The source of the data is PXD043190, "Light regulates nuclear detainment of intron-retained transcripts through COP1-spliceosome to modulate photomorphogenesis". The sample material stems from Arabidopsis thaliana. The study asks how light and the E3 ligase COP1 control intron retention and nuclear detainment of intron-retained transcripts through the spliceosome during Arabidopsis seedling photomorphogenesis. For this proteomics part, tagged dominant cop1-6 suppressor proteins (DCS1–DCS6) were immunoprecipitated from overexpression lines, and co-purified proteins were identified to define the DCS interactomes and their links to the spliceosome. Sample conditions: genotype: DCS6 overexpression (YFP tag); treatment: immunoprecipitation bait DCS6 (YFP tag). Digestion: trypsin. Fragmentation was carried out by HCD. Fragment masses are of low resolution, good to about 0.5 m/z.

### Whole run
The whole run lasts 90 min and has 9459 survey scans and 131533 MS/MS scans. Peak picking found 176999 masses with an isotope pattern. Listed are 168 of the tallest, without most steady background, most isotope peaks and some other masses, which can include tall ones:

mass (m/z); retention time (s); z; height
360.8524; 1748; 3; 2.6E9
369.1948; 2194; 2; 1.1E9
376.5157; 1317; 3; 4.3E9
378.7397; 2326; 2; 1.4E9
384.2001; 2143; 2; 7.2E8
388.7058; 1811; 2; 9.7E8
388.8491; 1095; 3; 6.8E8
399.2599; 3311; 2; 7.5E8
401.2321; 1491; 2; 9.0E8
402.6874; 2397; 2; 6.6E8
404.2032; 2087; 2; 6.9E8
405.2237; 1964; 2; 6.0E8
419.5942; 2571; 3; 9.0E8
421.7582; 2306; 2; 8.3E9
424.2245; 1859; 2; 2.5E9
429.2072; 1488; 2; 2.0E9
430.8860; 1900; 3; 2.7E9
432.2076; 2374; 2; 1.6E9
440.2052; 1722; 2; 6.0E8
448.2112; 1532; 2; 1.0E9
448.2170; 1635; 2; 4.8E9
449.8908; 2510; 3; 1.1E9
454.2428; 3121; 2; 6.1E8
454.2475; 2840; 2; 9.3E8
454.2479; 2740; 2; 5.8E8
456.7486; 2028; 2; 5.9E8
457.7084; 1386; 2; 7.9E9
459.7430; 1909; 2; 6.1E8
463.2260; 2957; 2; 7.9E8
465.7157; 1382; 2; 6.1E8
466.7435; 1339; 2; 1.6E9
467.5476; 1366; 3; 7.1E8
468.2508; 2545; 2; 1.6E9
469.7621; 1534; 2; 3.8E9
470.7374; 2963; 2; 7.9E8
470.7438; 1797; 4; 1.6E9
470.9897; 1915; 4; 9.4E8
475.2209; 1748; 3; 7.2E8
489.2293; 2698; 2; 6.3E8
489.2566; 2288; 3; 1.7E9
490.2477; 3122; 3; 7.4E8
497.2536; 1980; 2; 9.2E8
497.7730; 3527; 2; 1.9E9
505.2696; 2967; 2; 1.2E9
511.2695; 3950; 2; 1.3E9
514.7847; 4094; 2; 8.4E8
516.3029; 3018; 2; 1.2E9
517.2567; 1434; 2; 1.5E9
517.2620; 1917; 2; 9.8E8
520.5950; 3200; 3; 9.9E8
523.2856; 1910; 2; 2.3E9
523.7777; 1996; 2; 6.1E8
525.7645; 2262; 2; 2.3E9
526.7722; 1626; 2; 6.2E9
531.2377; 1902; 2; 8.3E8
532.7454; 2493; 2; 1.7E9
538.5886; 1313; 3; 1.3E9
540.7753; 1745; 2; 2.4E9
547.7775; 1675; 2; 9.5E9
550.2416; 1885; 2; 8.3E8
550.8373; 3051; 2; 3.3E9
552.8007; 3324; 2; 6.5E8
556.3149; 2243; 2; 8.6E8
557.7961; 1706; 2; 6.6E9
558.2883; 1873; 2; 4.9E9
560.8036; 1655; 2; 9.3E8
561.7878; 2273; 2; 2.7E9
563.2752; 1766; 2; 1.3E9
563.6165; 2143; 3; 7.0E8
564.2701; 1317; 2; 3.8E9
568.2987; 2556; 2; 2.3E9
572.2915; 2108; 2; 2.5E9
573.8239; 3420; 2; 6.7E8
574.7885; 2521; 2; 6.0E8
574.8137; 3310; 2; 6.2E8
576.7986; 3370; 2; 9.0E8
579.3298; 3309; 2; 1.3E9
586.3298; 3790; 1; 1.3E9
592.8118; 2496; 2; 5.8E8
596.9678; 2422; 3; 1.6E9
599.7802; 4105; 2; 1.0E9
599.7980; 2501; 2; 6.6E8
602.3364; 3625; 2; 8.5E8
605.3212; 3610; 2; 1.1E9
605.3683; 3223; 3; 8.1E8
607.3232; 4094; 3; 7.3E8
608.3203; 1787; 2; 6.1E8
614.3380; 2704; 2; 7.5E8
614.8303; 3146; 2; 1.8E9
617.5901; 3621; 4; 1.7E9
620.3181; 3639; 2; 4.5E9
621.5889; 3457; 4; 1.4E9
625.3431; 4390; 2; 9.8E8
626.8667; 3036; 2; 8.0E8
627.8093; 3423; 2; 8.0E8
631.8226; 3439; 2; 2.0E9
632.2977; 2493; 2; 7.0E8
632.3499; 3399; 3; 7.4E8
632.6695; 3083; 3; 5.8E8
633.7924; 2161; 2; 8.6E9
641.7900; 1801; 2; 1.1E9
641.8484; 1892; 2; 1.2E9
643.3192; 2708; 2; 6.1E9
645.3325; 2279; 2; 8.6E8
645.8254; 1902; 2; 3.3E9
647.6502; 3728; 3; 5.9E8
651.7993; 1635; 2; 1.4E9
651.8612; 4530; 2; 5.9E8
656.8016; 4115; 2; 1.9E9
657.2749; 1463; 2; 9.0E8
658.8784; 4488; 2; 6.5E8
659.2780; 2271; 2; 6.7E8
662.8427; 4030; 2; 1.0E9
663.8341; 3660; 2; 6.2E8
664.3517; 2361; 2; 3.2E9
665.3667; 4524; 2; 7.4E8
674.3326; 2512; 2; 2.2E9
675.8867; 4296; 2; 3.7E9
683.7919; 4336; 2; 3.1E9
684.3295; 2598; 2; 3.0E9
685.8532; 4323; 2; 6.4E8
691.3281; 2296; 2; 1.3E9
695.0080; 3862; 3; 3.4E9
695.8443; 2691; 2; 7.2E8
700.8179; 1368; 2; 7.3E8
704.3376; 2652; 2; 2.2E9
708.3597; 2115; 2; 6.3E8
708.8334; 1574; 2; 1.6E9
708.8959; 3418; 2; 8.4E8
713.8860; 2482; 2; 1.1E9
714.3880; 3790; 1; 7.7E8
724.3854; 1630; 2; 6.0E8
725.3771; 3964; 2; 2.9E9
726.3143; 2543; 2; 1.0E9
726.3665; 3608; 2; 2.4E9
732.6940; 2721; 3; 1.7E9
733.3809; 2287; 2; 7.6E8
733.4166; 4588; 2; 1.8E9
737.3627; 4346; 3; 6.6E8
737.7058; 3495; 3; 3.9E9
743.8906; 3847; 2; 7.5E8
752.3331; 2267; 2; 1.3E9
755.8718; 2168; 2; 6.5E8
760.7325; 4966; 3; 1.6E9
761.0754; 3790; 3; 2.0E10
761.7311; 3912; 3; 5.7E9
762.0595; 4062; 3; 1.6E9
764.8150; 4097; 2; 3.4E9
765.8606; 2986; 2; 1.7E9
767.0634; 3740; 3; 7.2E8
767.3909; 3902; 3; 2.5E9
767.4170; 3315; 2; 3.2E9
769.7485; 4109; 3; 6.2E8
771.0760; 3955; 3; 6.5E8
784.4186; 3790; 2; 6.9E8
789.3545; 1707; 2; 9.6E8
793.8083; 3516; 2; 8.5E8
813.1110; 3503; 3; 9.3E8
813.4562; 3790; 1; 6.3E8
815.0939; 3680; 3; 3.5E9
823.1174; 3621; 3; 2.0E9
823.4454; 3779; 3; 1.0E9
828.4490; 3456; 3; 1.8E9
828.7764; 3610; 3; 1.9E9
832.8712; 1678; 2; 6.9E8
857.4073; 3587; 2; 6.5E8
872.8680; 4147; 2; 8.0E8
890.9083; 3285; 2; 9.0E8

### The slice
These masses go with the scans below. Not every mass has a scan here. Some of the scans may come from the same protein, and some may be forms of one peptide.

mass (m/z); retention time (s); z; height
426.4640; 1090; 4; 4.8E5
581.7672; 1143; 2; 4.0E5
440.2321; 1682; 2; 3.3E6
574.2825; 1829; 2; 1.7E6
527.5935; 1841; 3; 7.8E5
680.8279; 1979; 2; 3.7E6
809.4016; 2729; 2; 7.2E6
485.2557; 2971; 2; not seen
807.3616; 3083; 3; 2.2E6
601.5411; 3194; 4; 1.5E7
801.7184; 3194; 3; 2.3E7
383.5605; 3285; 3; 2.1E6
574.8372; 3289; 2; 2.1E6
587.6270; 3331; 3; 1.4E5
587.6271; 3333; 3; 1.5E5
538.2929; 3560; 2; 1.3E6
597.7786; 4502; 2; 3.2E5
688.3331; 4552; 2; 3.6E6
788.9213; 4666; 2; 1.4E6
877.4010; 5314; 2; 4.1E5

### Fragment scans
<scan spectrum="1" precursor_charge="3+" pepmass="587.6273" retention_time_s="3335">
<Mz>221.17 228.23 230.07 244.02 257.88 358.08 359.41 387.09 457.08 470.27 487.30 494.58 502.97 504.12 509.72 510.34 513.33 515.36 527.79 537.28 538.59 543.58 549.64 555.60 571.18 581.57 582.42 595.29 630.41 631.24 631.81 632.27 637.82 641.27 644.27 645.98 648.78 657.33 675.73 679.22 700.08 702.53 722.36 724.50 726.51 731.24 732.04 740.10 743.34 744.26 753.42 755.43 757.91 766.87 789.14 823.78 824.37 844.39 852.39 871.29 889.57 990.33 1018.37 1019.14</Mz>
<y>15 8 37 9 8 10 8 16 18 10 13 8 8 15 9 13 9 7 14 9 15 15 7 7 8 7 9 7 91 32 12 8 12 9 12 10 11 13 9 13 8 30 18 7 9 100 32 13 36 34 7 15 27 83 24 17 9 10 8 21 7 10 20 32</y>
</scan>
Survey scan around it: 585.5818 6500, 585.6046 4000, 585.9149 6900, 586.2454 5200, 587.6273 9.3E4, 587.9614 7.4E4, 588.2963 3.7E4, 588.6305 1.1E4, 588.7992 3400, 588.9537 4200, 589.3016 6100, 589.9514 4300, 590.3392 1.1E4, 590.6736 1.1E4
Peptide call: GGDAGNRENFINELVR (near certain, 99%)
Protein: Large ribosomal subunit protein uL30x (RPL7C, P60039) (or a close relative)
Peak annotations:
- y_3+, 387.09
- y_5+, 630.41
- y_6+, 743.34
- y_8++, 502.97
- y_11++, 702.53
- y_12++, 731.24
- y_13++, 766.87
- y_14++, 823.78
- y_14+++, 549.64
- y_15++, 852.39
- b_3+, 230.07
- b_5+, 358.08
- b_9+, 871.29
- b_10+, 1018.37
- b_10++, 509.72
- p-H2O+++, 581.57
- y_5+ isotope, 631.24

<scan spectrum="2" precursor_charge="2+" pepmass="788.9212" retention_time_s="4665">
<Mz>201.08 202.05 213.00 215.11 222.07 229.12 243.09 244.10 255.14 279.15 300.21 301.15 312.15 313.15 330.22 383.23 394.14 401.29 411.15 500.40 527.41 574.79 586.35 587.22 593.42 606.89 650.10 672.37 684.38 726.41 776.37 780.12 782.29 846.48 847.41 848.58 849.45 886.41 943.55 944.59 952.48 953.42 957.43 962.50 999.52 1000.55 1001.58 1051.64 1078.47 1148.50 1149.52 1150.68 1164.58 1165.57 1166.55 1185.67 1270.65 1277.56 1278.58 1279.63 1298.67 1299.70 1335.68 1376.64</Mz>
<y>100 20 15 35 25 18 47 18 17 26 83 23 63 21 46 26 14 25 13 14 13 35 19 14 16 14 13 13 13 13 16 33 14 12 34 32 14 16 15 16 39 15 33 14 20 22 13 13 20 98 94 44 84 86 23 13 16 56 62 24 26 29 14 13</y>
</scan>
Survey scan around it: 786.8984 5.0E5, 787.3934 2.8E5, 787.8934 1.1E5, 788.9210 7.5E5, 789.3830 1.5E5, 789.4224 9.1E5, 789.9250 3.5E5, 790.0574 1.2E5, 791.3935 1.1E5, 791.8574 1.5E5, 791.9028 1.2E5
Peptide call: SLVISDDARPMILF (near certain, 99%)
Protein: Protein CANDIDATE G-PROTEIN COUPLED RECEPTOR 7 (CAND7, F4JY11)
Peak annotations:
- y_2+, 279.15
- y_6+, 776.37
- y_7+, 847.41
- y_8+, 962.50
- y_10+, 1164.58
- y_11+, 1277.56
- y_12+, 1376.64
- b_2+, 201.08
- b_3+, 300.21
- b_5+, 500.40
- b_9+, 957.43
- b_11+, 1185.67
- b_11++, 593.42
- b_12+, 1298.67
- a_12+, 1270.65
- p-H2O++, 780.12

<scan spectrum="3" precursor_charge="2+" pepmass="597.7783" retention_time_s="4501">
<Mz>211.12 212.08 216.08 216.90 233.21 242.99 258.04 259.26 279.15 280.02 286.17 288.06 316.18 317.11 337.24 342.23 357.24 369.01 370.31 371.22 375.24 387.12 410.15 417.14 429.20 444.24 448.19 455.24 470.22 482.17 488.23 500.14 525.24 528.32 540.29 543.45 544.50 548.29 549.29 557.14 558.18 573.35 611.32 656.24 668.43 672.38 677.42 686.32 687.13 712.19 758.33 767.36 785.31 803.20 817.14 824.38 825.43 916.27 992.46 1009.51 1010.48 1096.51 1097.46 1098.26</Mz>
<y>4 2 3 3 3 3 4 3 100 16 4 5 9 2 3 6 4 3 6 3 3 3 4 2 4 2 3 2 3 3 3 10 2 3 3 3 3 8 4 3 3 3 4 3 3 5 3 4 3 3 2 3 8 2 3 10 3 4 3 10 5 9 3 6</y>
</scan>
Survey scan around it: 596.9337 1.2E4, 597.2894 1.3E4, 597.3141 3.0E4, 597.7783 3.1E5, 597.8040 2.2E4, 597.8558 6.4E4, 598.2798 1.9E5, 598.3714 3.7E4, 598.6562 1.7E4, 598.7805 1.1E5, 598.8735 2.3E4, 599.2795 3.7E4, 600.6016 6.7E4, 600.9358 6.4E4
Peptide call: WELAGEVMPY (near certain, 99%)
Protein: Transducin/WD40 repeat-like superfamily protein (TWD40-1, F4J0P2)
Peak annotations:
- y_2+, 279.15
- y_3+, 410.15
- b_2+, 316.18
- b_3+, 429.20
- b_4+, 500.14
- b_6+, 686.32
- b_7+, 785.31
- b_4-H2O+, 482.17
- b_7-H2O+, 767.36
- a_2+, 288.06

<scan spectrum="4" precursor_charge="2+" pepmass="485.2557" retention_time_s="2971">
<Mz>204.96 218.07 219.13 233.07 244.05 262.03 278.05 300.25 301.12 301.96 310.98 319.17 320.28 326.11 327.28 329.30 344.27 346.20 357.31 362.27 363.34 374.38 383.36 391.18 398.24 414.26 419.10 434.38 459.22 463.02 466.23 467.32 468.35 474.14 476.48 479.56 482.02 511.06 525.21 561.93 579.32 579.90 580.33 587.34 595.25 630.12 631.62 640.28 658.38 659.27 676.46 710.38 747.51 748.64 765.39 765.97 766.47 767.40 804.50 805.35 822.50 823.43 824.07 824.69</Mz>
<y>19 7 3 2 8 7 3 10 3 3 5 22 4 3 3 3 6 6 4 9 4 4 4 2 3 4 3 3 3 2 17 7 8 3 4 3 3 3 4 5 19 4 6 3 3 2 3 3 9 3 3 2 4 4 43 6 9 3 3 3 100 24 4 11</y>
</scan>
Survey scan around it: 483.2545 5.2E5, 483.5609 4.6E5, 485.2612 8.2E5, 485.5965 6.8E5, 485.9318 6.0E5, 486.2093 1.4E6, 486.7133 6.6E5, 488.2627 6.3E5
Peptide call: FGGELFTAK (near certain, 99%)
Protein: Homogentisate 1,2-dioxygenase (HGO, Q9ZRA2)
Peak annotations:
- y_2+, 218.07
- y_3+, 319.17
- y_4+, 466.23
- y_5+, 579.32
- y_7+, 765.39
- y_8+, 822.50
- b_2+, 204.96
- b_3+, 262.03
- b_4+, 391.18
- b_3-H2O+, 244.05
- y_4+ isotope, 467.32

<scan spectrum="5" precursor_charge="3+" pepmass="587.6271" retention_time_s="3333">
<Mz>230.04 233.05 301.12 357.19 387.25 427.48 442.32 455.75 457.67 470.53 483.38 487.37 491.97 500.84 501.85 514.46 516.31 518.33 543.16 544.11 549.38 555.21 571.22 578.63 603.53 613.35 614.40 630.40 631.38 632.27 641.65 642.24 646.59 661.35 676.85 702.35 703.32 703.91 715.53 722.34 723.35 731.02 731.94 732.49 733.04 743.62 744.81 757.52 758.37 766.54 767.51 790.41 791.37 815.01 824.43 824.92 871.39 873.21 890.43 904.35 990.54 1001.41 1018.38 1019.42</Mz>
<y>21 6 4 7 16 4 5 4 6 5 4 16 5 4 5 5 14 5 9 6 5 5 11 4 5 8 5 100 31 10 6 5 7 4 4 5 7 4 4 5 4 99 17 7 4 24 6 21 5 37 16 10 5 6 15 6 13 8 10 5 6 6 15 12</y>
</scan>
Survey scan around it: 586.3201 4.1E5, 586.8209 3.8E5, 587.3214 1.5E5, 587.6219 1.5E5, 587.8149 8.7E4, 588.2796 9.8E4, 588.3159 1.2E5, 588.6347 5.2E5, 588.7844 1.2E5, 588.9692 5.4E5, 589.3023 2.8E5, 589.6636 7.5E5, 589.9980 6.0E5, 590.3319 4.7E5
Same precursor as scan 1 and at about the same time. The peaks in common include that scan's b_3+, b_9+, b_10+, y_3+, y_5+, y_11++, y_12++ and y_13++.
Peptide call: GGDAGNRENFINELVR (near certain, 99%)
Protein: Large ribosomal subunit protein uL30x (RPL7C, P60039) (or a close relative)
Peak annotations:
- y_3+, 387.25
- y_4+, 516.31
- y_5+, 630.40
- y_7+, 890.43
- y_11++, 702.35
- y_12++, 731.02
- y_13++, 766.54
- b_3+, 230.04
- b_4+, 301.12
- b_9+, 871.39
- b_10+, 1018.38
- y_5-NH3+, 613.35
- y_13-H2O++, 757.52
- b_10-NH3+, 1001.41
- y_5+ isotope, 631.38

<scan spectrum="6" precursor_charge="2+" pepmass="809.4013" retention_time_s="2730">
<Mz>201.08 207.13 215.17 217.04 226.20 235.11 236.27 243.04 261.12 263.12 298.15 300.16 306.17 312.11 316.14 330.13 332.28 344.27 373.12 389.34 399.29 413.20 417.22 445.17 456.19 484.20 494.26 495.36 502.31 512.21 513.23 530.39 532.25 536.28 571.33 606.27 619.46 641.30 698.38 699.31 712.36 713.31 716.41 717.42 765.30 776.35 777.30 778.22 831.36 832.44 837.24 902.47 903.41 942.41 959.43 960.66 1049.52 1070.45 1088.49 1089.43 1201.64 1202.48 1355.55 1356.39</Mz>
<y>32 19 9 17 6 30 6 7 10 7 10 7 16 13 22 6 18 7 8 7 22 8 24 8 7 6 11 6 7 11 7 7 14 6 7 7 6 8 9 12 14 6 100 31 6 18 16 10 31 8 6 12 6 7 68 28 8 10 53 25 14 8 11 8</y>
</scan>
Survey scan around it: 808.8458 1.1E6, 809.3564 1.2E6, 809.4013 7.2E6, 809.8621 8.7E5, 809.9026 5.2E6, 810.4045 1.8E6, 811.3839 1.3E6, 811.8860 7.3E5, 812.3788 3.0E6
Peptide call: TVDTLEGADPSSLANK (near certain, 99%)
Protein: Monothiol glutaredoxin-S17 (GRXS17, Q9ZPH2)
Peak annotations:
- y_2+, 261.12
- y_3+, 332.28
- y_4+, 445.17
- y_5+, 532.25
- y_6+, 619.46
- y_7+, 716.41
- y_8+, 831.36
- y_10+, 959.43
- y_11+, 1088.49
- y_12+, 1201.64
- b_2+, 201.08
- b_3+, 316.14
- b_4+, 417.22
- b_5+, 530.39
- y_10-NH3+, 942.41
- y_11-H2O+, 1070.45
- b_3-H2O+, 298.15
- b_4-H2O+, 399.29
- b_5-H2O+, 512.21
- b_6-H2O+, 641.30
- a_4+, 389.34
- a_5+, 502.31
- b_7-H2O+ or y_7-H2O+, 698.38
- y_7-NH3+ or b_7-NH3+, 699.31
- y_9+ or b_9+, 902.47
- y_7+ isotope, 717.42
- y_8+ isotope, 832.44
- y_11+ isotope, 1089.43
- y_12+ isotope, 1202.48

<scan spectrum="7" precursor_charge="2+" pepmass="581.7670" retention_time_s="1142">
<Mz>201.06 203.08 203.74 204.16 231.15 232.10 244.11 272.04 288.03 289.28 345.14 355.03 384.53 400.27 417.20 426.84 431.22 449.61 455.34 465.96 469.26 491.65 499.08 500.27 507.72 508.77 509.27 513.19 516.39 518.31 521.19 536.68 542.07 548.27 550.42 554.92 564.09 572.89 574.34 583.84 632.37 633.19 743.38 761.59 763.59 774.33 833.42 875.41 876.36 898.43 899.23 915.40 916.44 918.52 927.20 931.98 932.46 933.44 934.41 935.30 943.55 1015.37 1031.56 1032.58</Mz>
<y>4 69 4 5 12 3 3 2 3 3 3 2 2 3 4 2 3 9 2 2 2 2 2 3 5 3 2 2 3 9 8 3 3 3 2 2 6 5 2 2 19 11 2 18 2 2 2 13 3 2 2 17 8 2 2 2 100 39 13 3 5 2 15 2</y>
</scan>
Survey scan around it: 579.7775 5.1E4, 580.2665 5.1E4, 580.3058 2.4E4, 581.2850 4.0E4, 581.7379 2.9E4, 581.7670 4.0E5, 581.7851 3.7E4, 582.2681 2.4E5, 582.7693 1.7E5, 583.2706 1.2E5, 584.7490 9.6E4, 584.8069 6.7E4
Peptide call: MVGNENTQNR (near certain, 99%)
Protein: Transducin/WD40 repeat-like superfamily protein (TWD40-1, F4J0P2)
Peak annotations:
- y_2+, 289.28
- y_3+, 417.20
- y_4+, 518.31
- y_5+, 632.37
- y_6+, 761.59
- y_7+, 875.41
- y_8+, 932.46
- y_9+, 1031.56
- b_2+, 231.15
- y_3-NH3+, 400.27
- y_4-H2O+, 500.27
- y_6-H2O+, 743.38
- y_8-NH3+, 915.40
- b_5-H2O+, 513.19
- a_2+, 203.08
- y_7+ isotope, 876.36
- y_8-NH3+ isotope, 916.44
- y_8+ isotope, 933.44
- y_9+ isotope, 1032.58

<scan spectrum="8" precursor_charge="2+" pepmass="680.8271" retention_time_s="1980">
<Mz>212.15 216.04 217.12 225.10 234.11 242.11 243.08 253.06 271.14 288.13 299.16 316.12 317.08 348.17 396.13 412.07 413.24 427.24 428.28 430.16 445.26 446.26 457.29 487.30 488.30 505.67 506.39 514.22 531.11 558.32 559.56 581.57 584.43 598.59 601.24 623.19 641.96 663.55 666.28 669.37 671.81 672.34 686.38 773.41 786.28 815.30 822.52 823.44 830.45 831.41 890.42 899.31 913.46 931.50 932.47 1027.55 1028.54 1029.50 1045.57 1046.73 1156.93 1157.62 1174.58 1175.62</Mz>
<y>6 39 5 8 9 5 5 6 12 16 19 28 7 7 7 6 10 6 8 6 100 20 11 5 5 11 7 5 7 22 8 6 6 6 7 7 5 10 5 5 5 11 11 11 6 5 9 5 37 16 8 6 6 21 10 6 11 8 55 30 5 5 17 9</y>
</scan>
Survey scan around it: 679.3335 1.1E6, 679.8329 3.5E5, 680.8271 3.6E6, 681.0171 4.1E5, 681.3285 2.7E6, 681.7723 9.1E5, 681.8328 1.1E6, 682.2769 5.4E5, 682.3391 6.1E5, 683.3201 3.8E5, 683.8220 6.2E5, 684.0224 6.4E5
Peptide call: WENTGSQLPNSK (near certain, 99%)
Protein: Transducin/WD40 repeat-like superfamily protein (TWD40-1, F4J0P2)
Peak annotations:
- y_2+, 234.11
- y_3+, 348.17
- y_4+, 445.26
- y_5+, 558.32
- y_6+, 686.38
- y_7+, 773.41
- y_8+, 830.45
- y_9+, 931.50
- y_10+, 1045.57
- y_11+, 1174.58
- b_2+, 316.12
- b_3+, 430.16
- b_4+, 531.11
- y_4-H2O+, 427.24
- y_4-NH3+, 428.28
- y_6-NH3+, 669.37
- y_9-H2O+, 913.46
- y_9-H2O++, 457.29
- y_10-H2O+, 1027.55
- y_10-NH3+, 1028.54
- y_11-NH3+, 1157.62
- b_2-NH3+, 299.16
- b_3-NH3+, 413.24
- b_4-NH3+, 514.22
- b_7-NH3+, 786.28
- b_8-NH3+, 899.31
- a_2+, 288.13
- p-H2O++, 671.81
- y_4+ isotope, 446.26
- y_8+ isotope, 831.41
- y_9+ isotope, 932.47
- y_10-NH3+ isotope, 1029.50
- y_10+ isotope, 1046.73
- y_11+ isotope, 1175.62

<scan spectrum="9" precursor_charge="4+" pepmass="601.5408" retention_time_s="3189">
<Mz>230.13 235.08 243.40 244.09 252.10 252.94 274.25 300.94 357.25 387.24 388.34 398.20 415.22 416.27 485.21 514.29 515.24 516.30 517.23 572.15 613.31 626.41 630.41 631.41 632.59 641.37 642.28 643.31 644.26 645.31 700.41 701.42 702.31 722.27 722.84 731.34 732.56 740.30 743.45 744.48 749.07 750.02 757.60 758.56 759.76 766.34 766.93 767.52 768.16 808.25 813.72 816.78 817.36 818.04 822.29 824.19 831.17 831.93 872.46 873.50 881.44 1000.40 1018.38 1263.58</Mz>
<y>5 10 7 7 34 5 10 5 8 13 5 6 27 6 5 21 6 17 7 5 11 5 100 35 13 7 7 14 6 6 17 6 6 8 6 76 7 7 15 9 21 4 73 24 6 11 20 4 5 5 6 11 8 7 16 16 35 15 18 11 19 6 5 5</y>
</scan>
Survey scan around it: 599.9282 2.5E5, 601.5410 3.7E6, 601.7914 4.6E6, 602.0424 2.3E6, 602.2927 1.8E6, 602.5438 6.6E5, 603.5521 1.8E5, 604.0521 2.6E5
Compared with scan 1, the neutral mass is about 642.27 Da heavier. Shared peaks include scan 1's y_5+, y_6+, y_12++ and y_14++. Moved by the same mass, divided by the ion's charge: that scan's b_5+ to 1000.40 (b_10+ here), b_10++ to 831.17 (b_15++ here).
Peptide call: NHYVEGGDAGNRENFINELVR (near certain, 99%)
Protein: Large ribosomal subunit protein uL30x (RPL7C, P60039) (or a close relative)
Peak annotations:
- y_2+, 274.25
- y_4+, 516.30
- y_5+, 630.41
- y_6+, 743.45
- y_12++, 731.34
- y_13++, 766.34
- y_14++, 824.19
- b_2+, 252.10
- b_3+, 415.22
- b_4+, 514.29
- b_5+, 643.31
- b_10+, 1000.40
- b_14++, 757.60
- b_15++, 831.17
- y_5-NH3+, 613.31
- b_2-NH3+, 235.08
- b_3-NH3+, 398.20
- b_7-NH3+, 740.30
- y_3+ or a_3+, 387.24
- b_6+ or b_13++, 700.41
- b_15-H2O++ or b_15-NH3++, 822.29
- b_3+ isotope, 416.27
- b_4+ isotope, 515.24
- y_4+ isotope, 517.23
- y_5+ isotope, 631.41
- b_5+ isotope, 644.26
- y_6+ isotope, 744.48

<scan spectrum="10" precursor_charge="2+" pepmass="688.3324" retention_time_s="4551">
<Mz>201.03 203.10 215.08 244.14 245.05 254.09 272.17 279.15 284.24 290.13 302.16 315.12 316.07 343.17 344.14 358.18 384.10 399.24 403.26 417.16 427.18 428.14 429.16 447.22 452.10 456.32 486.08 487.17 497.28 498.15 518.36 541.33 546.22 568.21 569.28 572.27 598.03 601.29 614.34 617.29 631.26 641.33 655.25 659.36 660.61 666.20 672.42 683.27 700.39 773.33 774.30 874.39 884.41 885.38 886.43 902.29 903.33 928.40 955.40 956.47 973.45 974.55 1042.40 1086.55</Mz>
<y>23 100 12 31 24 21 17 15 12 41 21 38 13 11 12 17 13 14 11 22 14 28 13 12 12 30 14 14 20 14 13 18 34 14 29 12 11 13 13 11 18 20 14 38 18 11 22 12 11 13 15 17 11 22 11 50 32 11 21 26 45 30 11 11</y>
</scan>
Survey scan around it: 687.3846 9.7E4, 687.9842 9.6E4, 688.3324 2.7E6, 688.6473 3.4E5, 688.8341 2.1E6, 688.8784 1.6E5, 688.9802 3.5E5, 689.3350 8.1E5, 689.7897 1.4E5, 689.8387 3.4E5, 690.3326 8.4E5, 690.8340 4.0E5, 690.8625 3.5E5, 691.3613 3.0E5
Relative to scan 6, this peptide measures about 242.14 Da lighter. Shared peaks include scan 6's b_2+ and b_4+. Moved by the same mass: that scan's y_4+ to 203.10 (y_2+ here), y_5+ to 290.13 (y_3+ here).
Peptide call: TVDTLEGADPSSLA (near certain, 99%)
Protein: Monothiol glutaredoxin-S17 (GRXS17, Q9ZPH2)
Peak annotations:
- y_2+, 203.10
- y_3+, 290.13
- b_2+, 201.03
- b_4+, 417.16
- b_6+, 659.36
- b_9+, 902.29
- b_11+, 1086.55
- y_3-H2O+, 272.17
- b_4-H2O+, 399.24
- b_6-H2O+, 641.33
- b_9-H2O+, 884.41
- a_6+, 631.26
- b_9+ isotope, 903.33

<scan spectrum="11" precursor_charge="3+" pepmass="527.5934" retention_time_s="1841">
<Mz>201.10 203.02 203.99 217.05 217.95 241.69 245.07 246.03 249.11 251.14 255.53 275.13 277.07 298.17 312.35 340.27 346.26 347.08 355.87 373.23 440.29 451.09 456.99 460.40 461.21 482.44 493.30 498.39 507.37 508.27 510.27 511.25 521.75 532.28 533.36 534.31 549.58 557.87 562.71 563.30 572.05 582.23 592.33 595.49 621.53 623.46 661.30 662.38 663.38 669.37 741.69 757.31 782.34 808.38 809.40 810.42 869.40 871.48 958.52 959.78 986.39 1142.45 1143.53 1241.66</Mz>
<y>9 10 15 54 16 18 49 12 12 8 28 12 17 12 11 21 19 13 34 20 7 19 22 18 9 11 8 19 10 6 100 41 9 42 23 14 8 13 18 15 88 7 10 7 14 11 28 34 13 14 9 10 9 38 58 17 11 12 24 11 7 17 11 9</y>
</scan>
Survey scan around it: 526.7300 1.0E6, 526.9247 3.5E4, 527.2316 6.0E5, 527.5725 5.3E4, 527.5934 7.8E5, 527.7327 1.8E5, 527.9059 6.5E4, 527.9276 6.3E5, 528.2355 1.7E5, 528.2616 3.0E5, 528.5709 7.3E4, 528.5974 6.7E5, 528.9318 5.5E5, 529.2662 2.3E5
Peptide call: RSEHISSDTEVHLA (near certain, 99%)
Protein: Transducin/WD40 repeat-like superfamily protein (TWD40-1, F4J0P2)
Peak annotations:
- y_2+, 203.02
- y_3+, 340.27
- y_6+, 669.37
- y_8+, 871.48
- y_9+, 958.52
- b_3+, 373.23
- b_4+, 510.27
- b_5+, 623.46
- b_5++, 312.35
- b_6++, 355.87
- b_8++, 456.99
- b_9++, 507.37
- b_10+, 1142.45
- b_10++, 572.05
- b_11+, 1241.66
- b_11++, 621.53
- b_12+++, 460.40
- b_4-NH3+, 493.30
- a_5+, 595.49
- b_9-H2O++ or b_13+++, 498.39
- p-H2O+++, 521.75
- b_4+ isotope, 511.25
- b_10+ isotope, 1143.53

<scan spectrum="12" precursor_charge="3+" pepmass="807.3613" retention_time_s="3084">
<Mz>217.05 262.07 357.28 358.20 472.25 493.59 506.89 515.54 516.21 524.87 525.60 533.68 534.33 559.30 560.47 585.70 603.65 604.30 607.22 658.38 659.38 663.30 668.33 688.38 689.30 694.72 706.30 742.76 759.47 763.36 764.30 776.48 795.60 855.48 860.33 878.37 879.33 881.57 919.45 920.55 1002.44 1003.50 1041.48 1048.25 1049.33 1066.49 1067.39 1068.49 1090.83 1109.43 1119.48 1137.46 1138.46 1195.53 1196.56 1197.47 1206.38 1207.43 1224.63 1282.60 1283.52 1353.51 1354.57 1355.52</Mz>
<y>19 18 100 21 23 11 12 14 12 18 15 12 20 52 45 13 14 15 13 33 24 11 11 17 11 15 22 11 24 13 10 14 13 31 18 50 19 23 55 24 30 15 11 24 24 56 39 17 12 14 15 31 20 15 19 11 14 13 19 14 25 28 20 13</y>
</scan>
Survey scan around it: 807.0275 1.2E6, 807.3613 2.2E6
Peptide call: ESGRFEGDTSASEFNM[Oxidation]VSDPLK picked at isotope +1 (likely, 80%); ESGRFEGDTSASEFN[Deamidated]M[Oxidation]VSDPLK (long shot, 20%)
Protein: NAD kinase 2, chloroplastic (NADK2, Q9C5W3)
Peak annotations for the leading candidate:
- y_3+, 357.28
- y_4+, 472.25
- y_5+, 559.30
- y_6+, 658.38
- y_8+, 919.45
- y_9+, 1066.49
- y_10+, 1195.53
- y_11+, 1282.60
- b_2+, 217.05
- b_6+, 706.30
- b_7+, 763.36
- b_8+, 878.37
- b_11+, 1137.46
- b_12+, 1224.63
- b_13+, 1353.51
- b_16++, 881.57
- b_8-H2O+, 860.33
- b_11-H2O+, 1119.48
- b_10++ or y_9++, 533.68
- b_13-H2O++ or y_12-H2O++, 668.33
- y_3+ isotope, 358.20
- b_8+ isotope, 879.33
- y_8+ isotope, 920.55
- y_9+ isotope, 1067.39
- b_11+ isotope, 1138.46
- b_13+ isotope, 1354.57

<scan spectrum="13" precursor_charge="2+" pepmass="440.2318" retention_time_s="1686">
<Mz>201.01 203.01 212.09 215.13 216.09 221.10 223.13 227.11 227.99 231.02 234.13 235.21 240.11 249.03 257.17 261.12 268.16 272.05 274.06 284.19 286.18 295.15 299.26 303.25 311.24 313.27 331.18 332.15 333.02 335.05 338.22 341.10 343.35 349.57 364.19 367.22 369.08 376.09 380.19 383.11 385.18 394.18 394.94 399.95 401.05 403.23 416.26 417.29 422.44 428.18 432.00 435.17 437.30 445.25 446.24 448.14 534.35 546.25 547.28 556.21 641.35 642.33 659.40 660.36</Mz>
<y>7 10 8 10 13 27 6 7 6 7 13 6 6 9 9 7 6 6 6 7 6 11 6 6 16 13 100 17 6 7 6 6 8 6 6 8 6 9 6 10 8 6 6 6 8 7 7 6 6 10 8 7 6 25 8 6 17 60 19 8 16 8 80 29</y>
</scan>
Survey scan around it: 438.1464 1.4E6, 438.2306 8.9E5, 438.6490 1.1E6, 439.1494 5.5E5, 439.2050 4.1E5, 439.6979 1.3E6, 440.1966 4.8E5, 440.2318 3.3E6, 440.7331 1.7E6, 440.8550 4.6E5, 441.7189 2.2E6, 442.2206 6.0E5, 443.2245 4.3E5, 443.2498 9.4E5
Peptide call: GYLTNPSK (near certain, 99%)
Protein: NAD kinase 2, chloroplastic (NADK2, Q9C5W3)
Peak annotations:
- y_2+, 234.13
- y_3+, 331.18
- y_4+, 445.25
- y_5+, 546.25
- y_6+, 659.40
- b_2+, 221.10
- b_4+, 435.17
- y_2-H2O+, 216.09
- y_4-NH3+, 428.18
- y_6-H2O+, 641.35
- b_2-H2O+, 203.01
- y_4+ isotope, 446.24
- y_5+ isotope, 547.28
- y_6+ isotope, 660.36

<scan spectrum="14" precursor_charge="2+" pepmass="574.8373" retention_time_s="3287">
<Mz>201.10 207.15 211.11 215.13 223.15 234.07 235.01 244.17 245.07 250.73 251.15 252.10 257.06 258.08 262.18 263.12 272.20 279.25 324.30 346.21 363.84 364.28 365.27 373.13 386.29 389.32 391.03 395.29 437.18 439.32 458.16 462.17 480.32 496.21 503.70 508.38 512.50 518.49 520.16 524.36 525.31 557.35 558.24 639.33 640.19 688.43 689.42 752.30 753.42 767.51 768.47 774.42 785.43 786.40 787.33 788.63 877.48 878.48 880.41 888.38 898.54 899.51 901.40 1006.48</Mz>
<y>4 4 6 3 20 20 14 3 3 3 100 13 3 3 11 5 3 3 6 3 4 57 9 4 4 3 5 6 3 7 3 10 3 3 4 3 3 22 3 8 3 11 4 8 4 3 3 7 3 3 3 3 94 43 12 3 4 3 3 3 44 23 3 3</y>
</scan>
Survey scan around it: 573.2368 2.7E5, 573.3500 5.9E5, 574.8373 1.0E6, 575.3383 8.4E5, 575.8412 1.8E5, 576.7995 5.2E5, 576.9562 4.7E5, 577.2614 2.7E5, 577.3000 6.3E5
Peptide call: LHLPLLAEDK (near certain, 99%)
Protein: Ribosomal protein L7Ae/L30e/S12e/Gadd45 family protein (At4g12600, F4JRD3)
Peak annotations:
- y_2+, 262.18
- y_4+, 462.17
- y_6+, 688.43
- y_7+, 785.43
- y_8+, 898.54
- y_9++, 518.49
- b_2+, 251.15
- b_3+, 364.28
- y_2-H2O+, 244.17
- y_2-NH3+, 245.07
- y_3-H2O+, 373.13
- y_7-H2O+, 767.51
- b_3-H2O+, 346.21
- a_2+, 223.15
- y_5-H2O+ or b_5-NH3+, 557.35
- b_3+ isotope, 365.27
- y_7+ isotope, 786.40
- y_8+ isotope, 899.51

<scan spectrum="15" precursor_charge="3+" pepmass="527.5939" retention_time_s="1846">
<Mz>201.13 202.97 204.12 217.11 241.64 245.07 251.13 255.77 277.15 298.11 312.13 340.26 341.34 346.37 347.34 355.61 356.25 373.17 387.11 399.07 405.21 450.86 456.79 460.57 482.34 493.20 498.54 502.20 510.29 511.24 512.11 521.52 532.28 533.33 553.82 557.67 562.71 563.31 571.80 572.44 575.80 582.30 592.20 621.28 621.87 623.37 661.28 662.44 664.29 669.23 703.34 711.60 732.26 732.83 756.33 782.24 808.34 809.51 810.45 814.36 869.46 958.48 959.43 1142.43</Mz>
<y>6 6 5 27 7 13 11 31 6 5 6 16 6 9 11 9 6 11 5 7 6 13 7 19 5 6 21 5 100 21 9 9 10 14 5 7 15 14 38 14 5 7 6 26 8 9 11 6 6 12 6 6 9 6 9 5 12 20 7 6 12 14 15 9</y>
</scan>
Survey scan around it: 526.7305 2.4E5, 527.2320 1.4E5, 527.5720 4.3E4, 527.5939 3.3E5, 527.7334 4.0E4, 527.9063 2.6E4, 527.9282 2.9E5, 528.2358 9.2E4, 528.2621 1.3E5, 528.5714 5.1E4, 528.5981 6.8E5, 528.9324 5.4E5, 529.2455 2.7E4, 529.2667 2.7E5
The same precursor as scan 11 and at about the same time. Recurring here: that scan's b_6++, b_8++, b_10+, b_10++, b_11++, b_12+++, y_3+ and y_9+.
Peptide call: RSEHISSDTEVHLA (near certain, 99%)
Protein: Transducin/WD40 repeat-like superfamily protein (TWD40-1, F4J0P2)
Peak annotations:
- y_3+, 340.26
- y_9+, 958.48
- b_3+, 373.17
- b_4+, 510.29
- b_4++, 255.77
- b_5+, 623.37
- b_5++, 312.13
- b_6++, 355.61
- b_8++, 456.79
- b_10+, 1142.43
- b_10++, 571.80
- b_11++, 621.28
- b_12+++, 460.57
- b_4-NH3+, 493.20
- y_12++ or y_6+, 669.23
- b_4+ isotope, 511.24

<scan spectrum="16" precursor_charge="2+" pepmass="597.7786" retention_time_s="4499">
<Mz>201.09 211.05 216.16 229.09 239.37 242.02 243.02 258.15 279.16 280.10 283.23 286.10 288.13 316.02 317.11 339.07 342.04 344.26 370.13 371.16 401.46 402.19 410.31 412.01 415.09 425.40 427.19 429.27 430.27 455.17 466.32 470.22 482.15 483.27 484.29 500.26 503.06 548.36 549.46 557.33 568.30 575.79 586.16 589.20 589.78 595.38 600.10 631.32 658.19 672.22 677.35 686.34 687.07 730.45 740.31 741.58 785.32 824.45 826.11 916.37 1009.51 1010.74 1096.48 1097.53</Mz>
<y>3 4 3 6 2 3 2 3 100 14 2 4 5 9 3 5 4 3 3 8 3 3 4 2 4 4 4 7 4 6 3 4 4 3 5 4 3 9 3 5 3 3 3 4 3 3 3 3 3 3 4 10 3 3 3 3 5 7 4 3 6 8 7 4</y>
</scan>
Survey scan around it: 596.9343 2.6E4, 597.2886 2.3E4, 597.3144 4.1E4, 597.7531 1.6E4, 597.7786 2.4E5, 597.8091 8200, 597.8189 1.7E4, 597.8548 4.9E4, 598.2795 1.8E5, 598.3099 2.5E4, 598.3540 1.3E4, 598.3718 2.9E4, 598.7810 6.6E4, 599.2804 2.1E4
Same precursor as scan 3 and at about the same time. Recurring here: that scan's b_2+, b_3+, b_4+, b_6+, b_7+, y_2+ and y_3+.
Peptide call: WELAGEVMPY (near certain, 99%)
Protein: Transducin/WD40 repeat-like superfamily protein (TWD40-1, F4J0P2)
Peak annotations:
- y_2+, 279.16
- y_3+, 410.31
- b_2+, 316.02
- b_3+, 429.27
- b_4+, 500.26
- b_5+, 557.33
- b_6+, 686.34
- b_7+, 785.32
- b_8+, 916.37
- y_6-H2O+, 677.35
- a_2+, 288.13

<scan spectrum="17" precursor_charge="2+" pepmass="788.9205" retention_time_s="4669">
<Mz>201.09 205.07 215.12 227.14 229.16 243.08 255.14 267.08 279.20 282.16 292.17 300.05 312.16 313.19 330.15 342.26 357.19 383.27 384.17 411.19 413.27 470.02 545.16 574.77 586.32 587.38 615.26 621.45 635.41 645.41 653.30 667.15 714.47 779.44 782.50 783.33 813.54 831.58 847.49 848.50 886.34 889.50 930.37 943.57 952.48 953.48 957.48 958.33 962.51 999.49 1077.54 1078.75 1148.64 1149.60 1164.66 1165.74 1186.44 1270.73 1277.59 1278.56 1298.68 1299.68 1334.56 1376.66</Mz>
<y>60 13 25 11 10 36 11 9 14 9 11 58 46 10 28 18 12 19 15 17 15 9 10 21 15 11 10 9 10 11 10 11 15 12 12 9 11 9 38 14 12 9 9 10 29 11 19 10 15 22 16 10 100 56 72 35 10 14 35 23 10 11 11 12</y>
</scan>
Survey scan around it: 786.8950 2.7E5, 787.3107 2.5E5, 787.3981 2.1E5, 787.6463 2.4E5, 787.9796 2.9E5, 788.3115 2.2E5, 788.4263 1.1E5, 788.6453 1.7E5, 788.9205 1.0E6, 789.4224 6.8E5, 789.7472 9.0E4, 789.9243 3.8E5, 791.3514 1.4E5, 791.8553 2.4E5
Same precursor as scan 2 and at about the same time. The peaks in common include that scan's b_9+, b_12+, y_2+, y_7+, y_8+, y_10+, y_11+ and y_12+.
Peptide call: SLVISDDARPMILF (near certain, 99%)
Protein: Protein CANDIDATE G-PROTEIN COUPLED RECEPTOR 7 (CAND7, F4JY11)
Peak annotations:
- y_2+, 279.20
- y_7+, 847.49
- y_8+, 962.51
- y_9+, 1077.54
- y_10+, 1164.66
- y_11+, 1277.59
- y_12+, 1376.66
- b_2+, 201.09
- b_3+, 300.05
- b_4+, 413.27
- b_6+, 615.26
- b_9+, 957.48
- b_12+, 1298.68
- b_3-H2O+, 282.16
- y_7+ isotope, 848.50
- b_9+ isotope, 958.33
- y_10+ isotope, 1165.74
- y_11+ isotope, 1278.56

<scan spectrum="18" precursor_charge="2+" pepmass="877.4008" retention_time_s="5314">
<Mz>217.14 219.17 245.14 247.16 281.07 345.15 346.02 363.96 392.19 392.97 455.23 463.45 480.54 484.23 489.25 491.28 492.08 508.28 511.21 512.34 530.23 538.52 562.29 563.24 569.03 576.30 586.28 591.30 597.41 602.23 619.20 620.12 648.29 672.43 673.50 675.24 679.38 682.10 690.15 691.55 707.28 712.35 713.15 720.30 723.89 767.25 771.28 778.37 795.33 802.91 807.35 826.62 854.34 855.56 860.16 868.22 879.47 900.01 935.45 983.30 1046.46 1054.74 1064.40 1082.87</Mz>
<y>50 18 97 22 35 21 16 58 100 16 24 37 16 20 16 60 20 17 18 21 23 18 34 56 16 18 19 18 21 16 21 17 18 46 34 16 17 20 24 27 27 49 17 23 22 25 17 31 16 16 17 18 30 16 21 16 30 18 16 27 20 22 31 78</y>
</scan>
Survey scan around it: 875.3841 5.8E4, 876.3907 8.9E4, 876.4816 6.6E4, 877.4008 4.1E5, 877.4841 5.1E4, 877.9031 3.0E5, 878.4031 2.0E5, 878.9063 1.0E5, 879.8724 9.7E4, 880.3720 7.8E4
Peptide call: SSTSQESFEVPFFVY (near certain, 99%)
Protein: Transmembrane protein (C24_LOCUS15394, A0A5S9XJV4)
Peak annotations:
- y_2+, 281.07
- y_5+, 672.43
- y_6+, 771.28
- b_5+, 491.28
- b_7+, 707.28
- b_8+, 854.34
- b_9+, 983.30
- b_4-H2O+, 345.15
- b_6-H2O+, 602.23
- b_10-H2O+, 1064.40
- b_5+ isotope, 492.08

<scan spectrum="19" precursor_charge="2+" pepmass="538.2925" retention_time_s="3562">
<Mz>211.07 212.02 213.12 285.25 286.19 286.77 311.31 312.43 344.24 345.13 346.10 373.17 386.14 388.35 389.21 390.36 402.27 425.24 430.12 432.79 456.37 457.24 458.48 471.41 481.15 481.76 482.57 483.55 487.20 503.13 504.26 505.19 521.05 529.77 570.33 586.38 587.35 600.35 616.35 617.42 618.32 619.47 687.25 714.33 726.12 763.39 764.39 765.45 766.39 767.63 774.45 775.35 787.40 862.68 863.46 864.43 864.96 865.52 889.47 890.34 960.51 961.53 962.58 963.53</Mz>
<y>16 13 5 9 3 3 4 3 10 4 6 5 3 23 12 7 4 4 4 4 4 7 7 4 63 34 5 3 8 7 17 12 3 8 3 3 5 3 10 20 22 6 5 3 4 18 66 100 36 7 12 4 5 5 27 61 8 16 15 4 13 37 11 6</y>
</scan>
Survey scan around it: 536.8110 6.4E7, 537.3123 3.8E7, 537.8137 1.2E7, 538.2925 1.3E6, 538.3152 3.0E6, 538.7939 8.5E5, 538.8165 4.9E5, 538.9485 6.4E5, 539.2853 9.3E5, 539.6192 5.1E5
Peptide call: none found

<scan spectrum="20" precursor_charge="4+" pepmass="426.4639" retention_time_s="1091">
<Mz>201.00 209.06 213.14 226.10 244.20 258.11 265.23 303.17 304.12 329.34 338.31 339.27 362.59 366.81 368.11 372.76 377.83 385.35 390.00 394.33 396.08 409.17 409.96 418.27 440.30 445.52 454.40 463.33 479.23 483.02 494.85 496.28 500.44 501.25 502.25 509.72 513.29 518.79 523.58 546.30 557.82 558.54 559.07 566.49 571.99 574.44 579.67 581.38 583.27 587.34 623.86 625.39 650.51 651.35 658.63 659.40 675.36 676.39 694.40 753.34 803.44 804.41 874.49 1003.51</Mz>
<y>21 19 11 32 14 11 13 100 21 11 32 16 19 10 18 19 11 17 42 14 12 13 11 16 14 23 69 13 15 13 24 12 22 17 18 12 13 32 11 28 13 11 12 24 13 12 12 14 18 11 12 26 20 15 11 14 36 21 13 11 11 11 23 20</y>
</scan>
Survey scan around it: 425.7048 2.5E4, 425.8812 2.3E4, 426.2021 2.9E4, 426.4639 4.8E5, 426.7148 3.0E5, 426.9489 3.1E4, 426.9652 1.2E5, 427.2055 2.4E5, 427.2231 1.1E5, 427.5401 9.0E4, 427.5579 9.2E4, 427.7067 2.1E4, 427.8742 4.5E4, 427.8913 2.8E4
Peptide call: SVEAANKEAQEQDKR (near certain, 99%)
Protein: Transmembrane protein (C24_LOCUS15394, A0A5S9XJV4)
Peak annotations:
- y_2+, 303.17
- y_3+, 418.27
- y_4+, 546.30
- y_5+, 675.36
- y_5++, 338.31
- y_6+, 803.44
- y_7+, 874.49
- y_8+, 1003.51
- y_8++, 502.25
- y_9++, 566.49
- y_12++, 694.40
- y_5+ isotope, 676.39

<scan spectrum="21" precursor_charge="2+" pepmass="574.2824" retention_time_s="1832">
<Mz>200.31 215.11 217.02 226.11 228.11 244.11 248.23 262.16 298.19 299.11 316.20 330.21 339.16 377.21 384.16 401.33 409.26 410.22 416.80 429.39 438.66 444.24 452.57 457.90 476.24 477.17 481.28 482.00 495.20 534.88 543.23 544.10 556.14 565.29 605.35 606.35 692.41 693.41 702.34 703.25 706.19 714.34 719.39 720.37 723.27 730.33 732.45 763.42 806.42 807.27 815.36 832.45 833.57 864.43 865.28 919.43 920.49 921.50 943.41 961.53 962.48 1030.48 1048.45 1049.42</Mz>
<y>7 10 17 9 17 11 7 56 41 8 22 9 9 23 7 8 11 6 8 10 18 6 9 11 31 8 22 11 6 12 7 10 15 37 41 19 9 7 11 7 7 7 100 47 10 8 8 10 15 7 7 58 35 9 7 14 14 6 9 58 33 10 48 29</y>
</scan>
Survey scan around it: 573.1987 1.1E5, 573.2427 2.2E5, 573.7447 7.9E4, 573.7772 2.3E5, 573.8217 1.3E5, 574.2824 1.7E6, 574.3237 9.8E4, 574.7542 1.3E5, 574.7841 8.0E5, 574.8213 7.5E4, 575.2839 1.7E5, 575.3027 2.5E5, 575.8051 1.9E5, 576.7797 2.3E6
Peptide call: VSEINEVDSR (near certain, 99%)
Protein: NAD kinase 2, chloroplastic (NADK2, Q9C5W3)
Peak annotations:
- y_2+, 262.16
- y_3+, 377.21
- y_4+, 476.24
- y_5+, 605.35
- y_6+, 719.39
- y_7+, 832.45
- y_7++, 416.80
- y_8+, 961.53
- y_8++, 481.28
- y_9+, 1048.45
- b_3+, 316.20
- b_4+, 429.39
- b_5+, 543.23
- y_6-NH3+, 702.34
- y_7-NH3+, 815.36
- y_9-H2O+, 1030.48
- b_3-H2O+, 298.19
- a_4+, 401.33
- p-H2O++, 565.29
- y_4+ isotope, 477.17
- y_5+ isotope, 606.35
- y_6+ isotope, 720.37
- y_7+ isotope, 833.57
- y_8+ isotope, 962.48
- y_9+ isotope, 1049.42

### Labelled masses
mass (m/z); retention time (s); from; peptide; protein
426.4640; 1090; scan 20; SVEAANKEAQEQDKR; Transmembrane protein (A0A5S9XJV4)
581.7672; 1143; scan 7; MVGNENTQNR; TWD40-1
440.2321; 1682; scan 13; GYLTNPSK; NADK2
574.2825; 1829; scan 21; VSEINEVDSR; NADK2
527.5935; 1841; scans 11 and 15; RSEHISSDTEVHLA; TWD40-1
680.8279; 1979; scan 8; WENTGSQLPNSK; TWD40-1
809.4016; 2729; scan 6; TVDTLEGADPSSLANK; GRXS17
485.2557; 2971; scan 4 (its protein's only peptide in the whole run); FGGELFTAK; HGO (rests on one peptide)
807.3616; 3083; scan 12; ESGRFEGDTSASEFNM[Oxidation]VSDPLK picked at isotope +1 (uncertain); NADK2
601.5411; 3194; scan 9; NHYVEGGDAGNRENFINELVR; RPL7C (or a close relative)
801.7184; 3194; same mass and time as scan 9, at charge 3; NHYVEGGDAGNRENFINELVR; RPL7C (or a close relative)
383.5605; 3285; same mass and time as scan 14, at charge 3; LHLPLLAEDK; Ribosomal protein L7Ae/L30e/S12e/Gadd45 family protein (F4JRD3)
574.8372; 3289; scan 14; LHLPLLAEDK; Ribosomal protein L7Ae/L30e/S12e/Gadd45 family protein (F4JRD3)
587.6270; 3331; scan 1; GGDAGNRENFINELVR; RPL7C (or a close relative)
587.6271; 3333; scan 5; GGDAGNRENFINELVR; RPL7C (or a close relative)
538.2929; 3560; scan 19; unassigned; -
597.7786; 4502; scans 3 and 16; WELAGEVMPY; TWD40-1
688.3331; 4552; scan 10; TVDTLEGADPSSLA; GRXS17
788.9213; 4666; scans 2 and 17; SLVISDDARPMILF; CAND7
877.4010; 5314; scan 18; SSTSQESFEVPFFVY; Transmembrane protein (A0A5S9XJV4)

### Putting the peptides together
- Scans 1, 5 and 9: 2 peptides of Large ribosomal subunit protein uL30x (RPL7C, P60039). These scans cover residues 219-239 of its 242 residues. Each could also come from a close relative.
- Scans 3, 7, 8, 11, 15 and 16: 4 peptides of Transducin/WD40 repeat-like superfamily protein (TWD40-1, F4J0P2). These scans cover residues 105-118, 338-347, 538-549 and 1031-1040 of its 1614 residues.
- Scans 6 and 10: 2 peptides of Monothiol glutaredoxin-S17 (GRXS17, Q9ZPH2). These scans cover residues 86-101 of its 488 residues.
- Scans 12, 13 and 21: 3 peptides of NAD kinase 2, chloroplastic (NADK2, Q9C5W3). These scans cover residues 421-430, 438-459 and 486-493 of its 985 residues.
- Scans 18 and 20: 2 peptides of Transmembrane protein (C24_LOCUS15394, A0A5S9XJV4). These scans cover residues 92-106 and 163-177 of its 181 residues.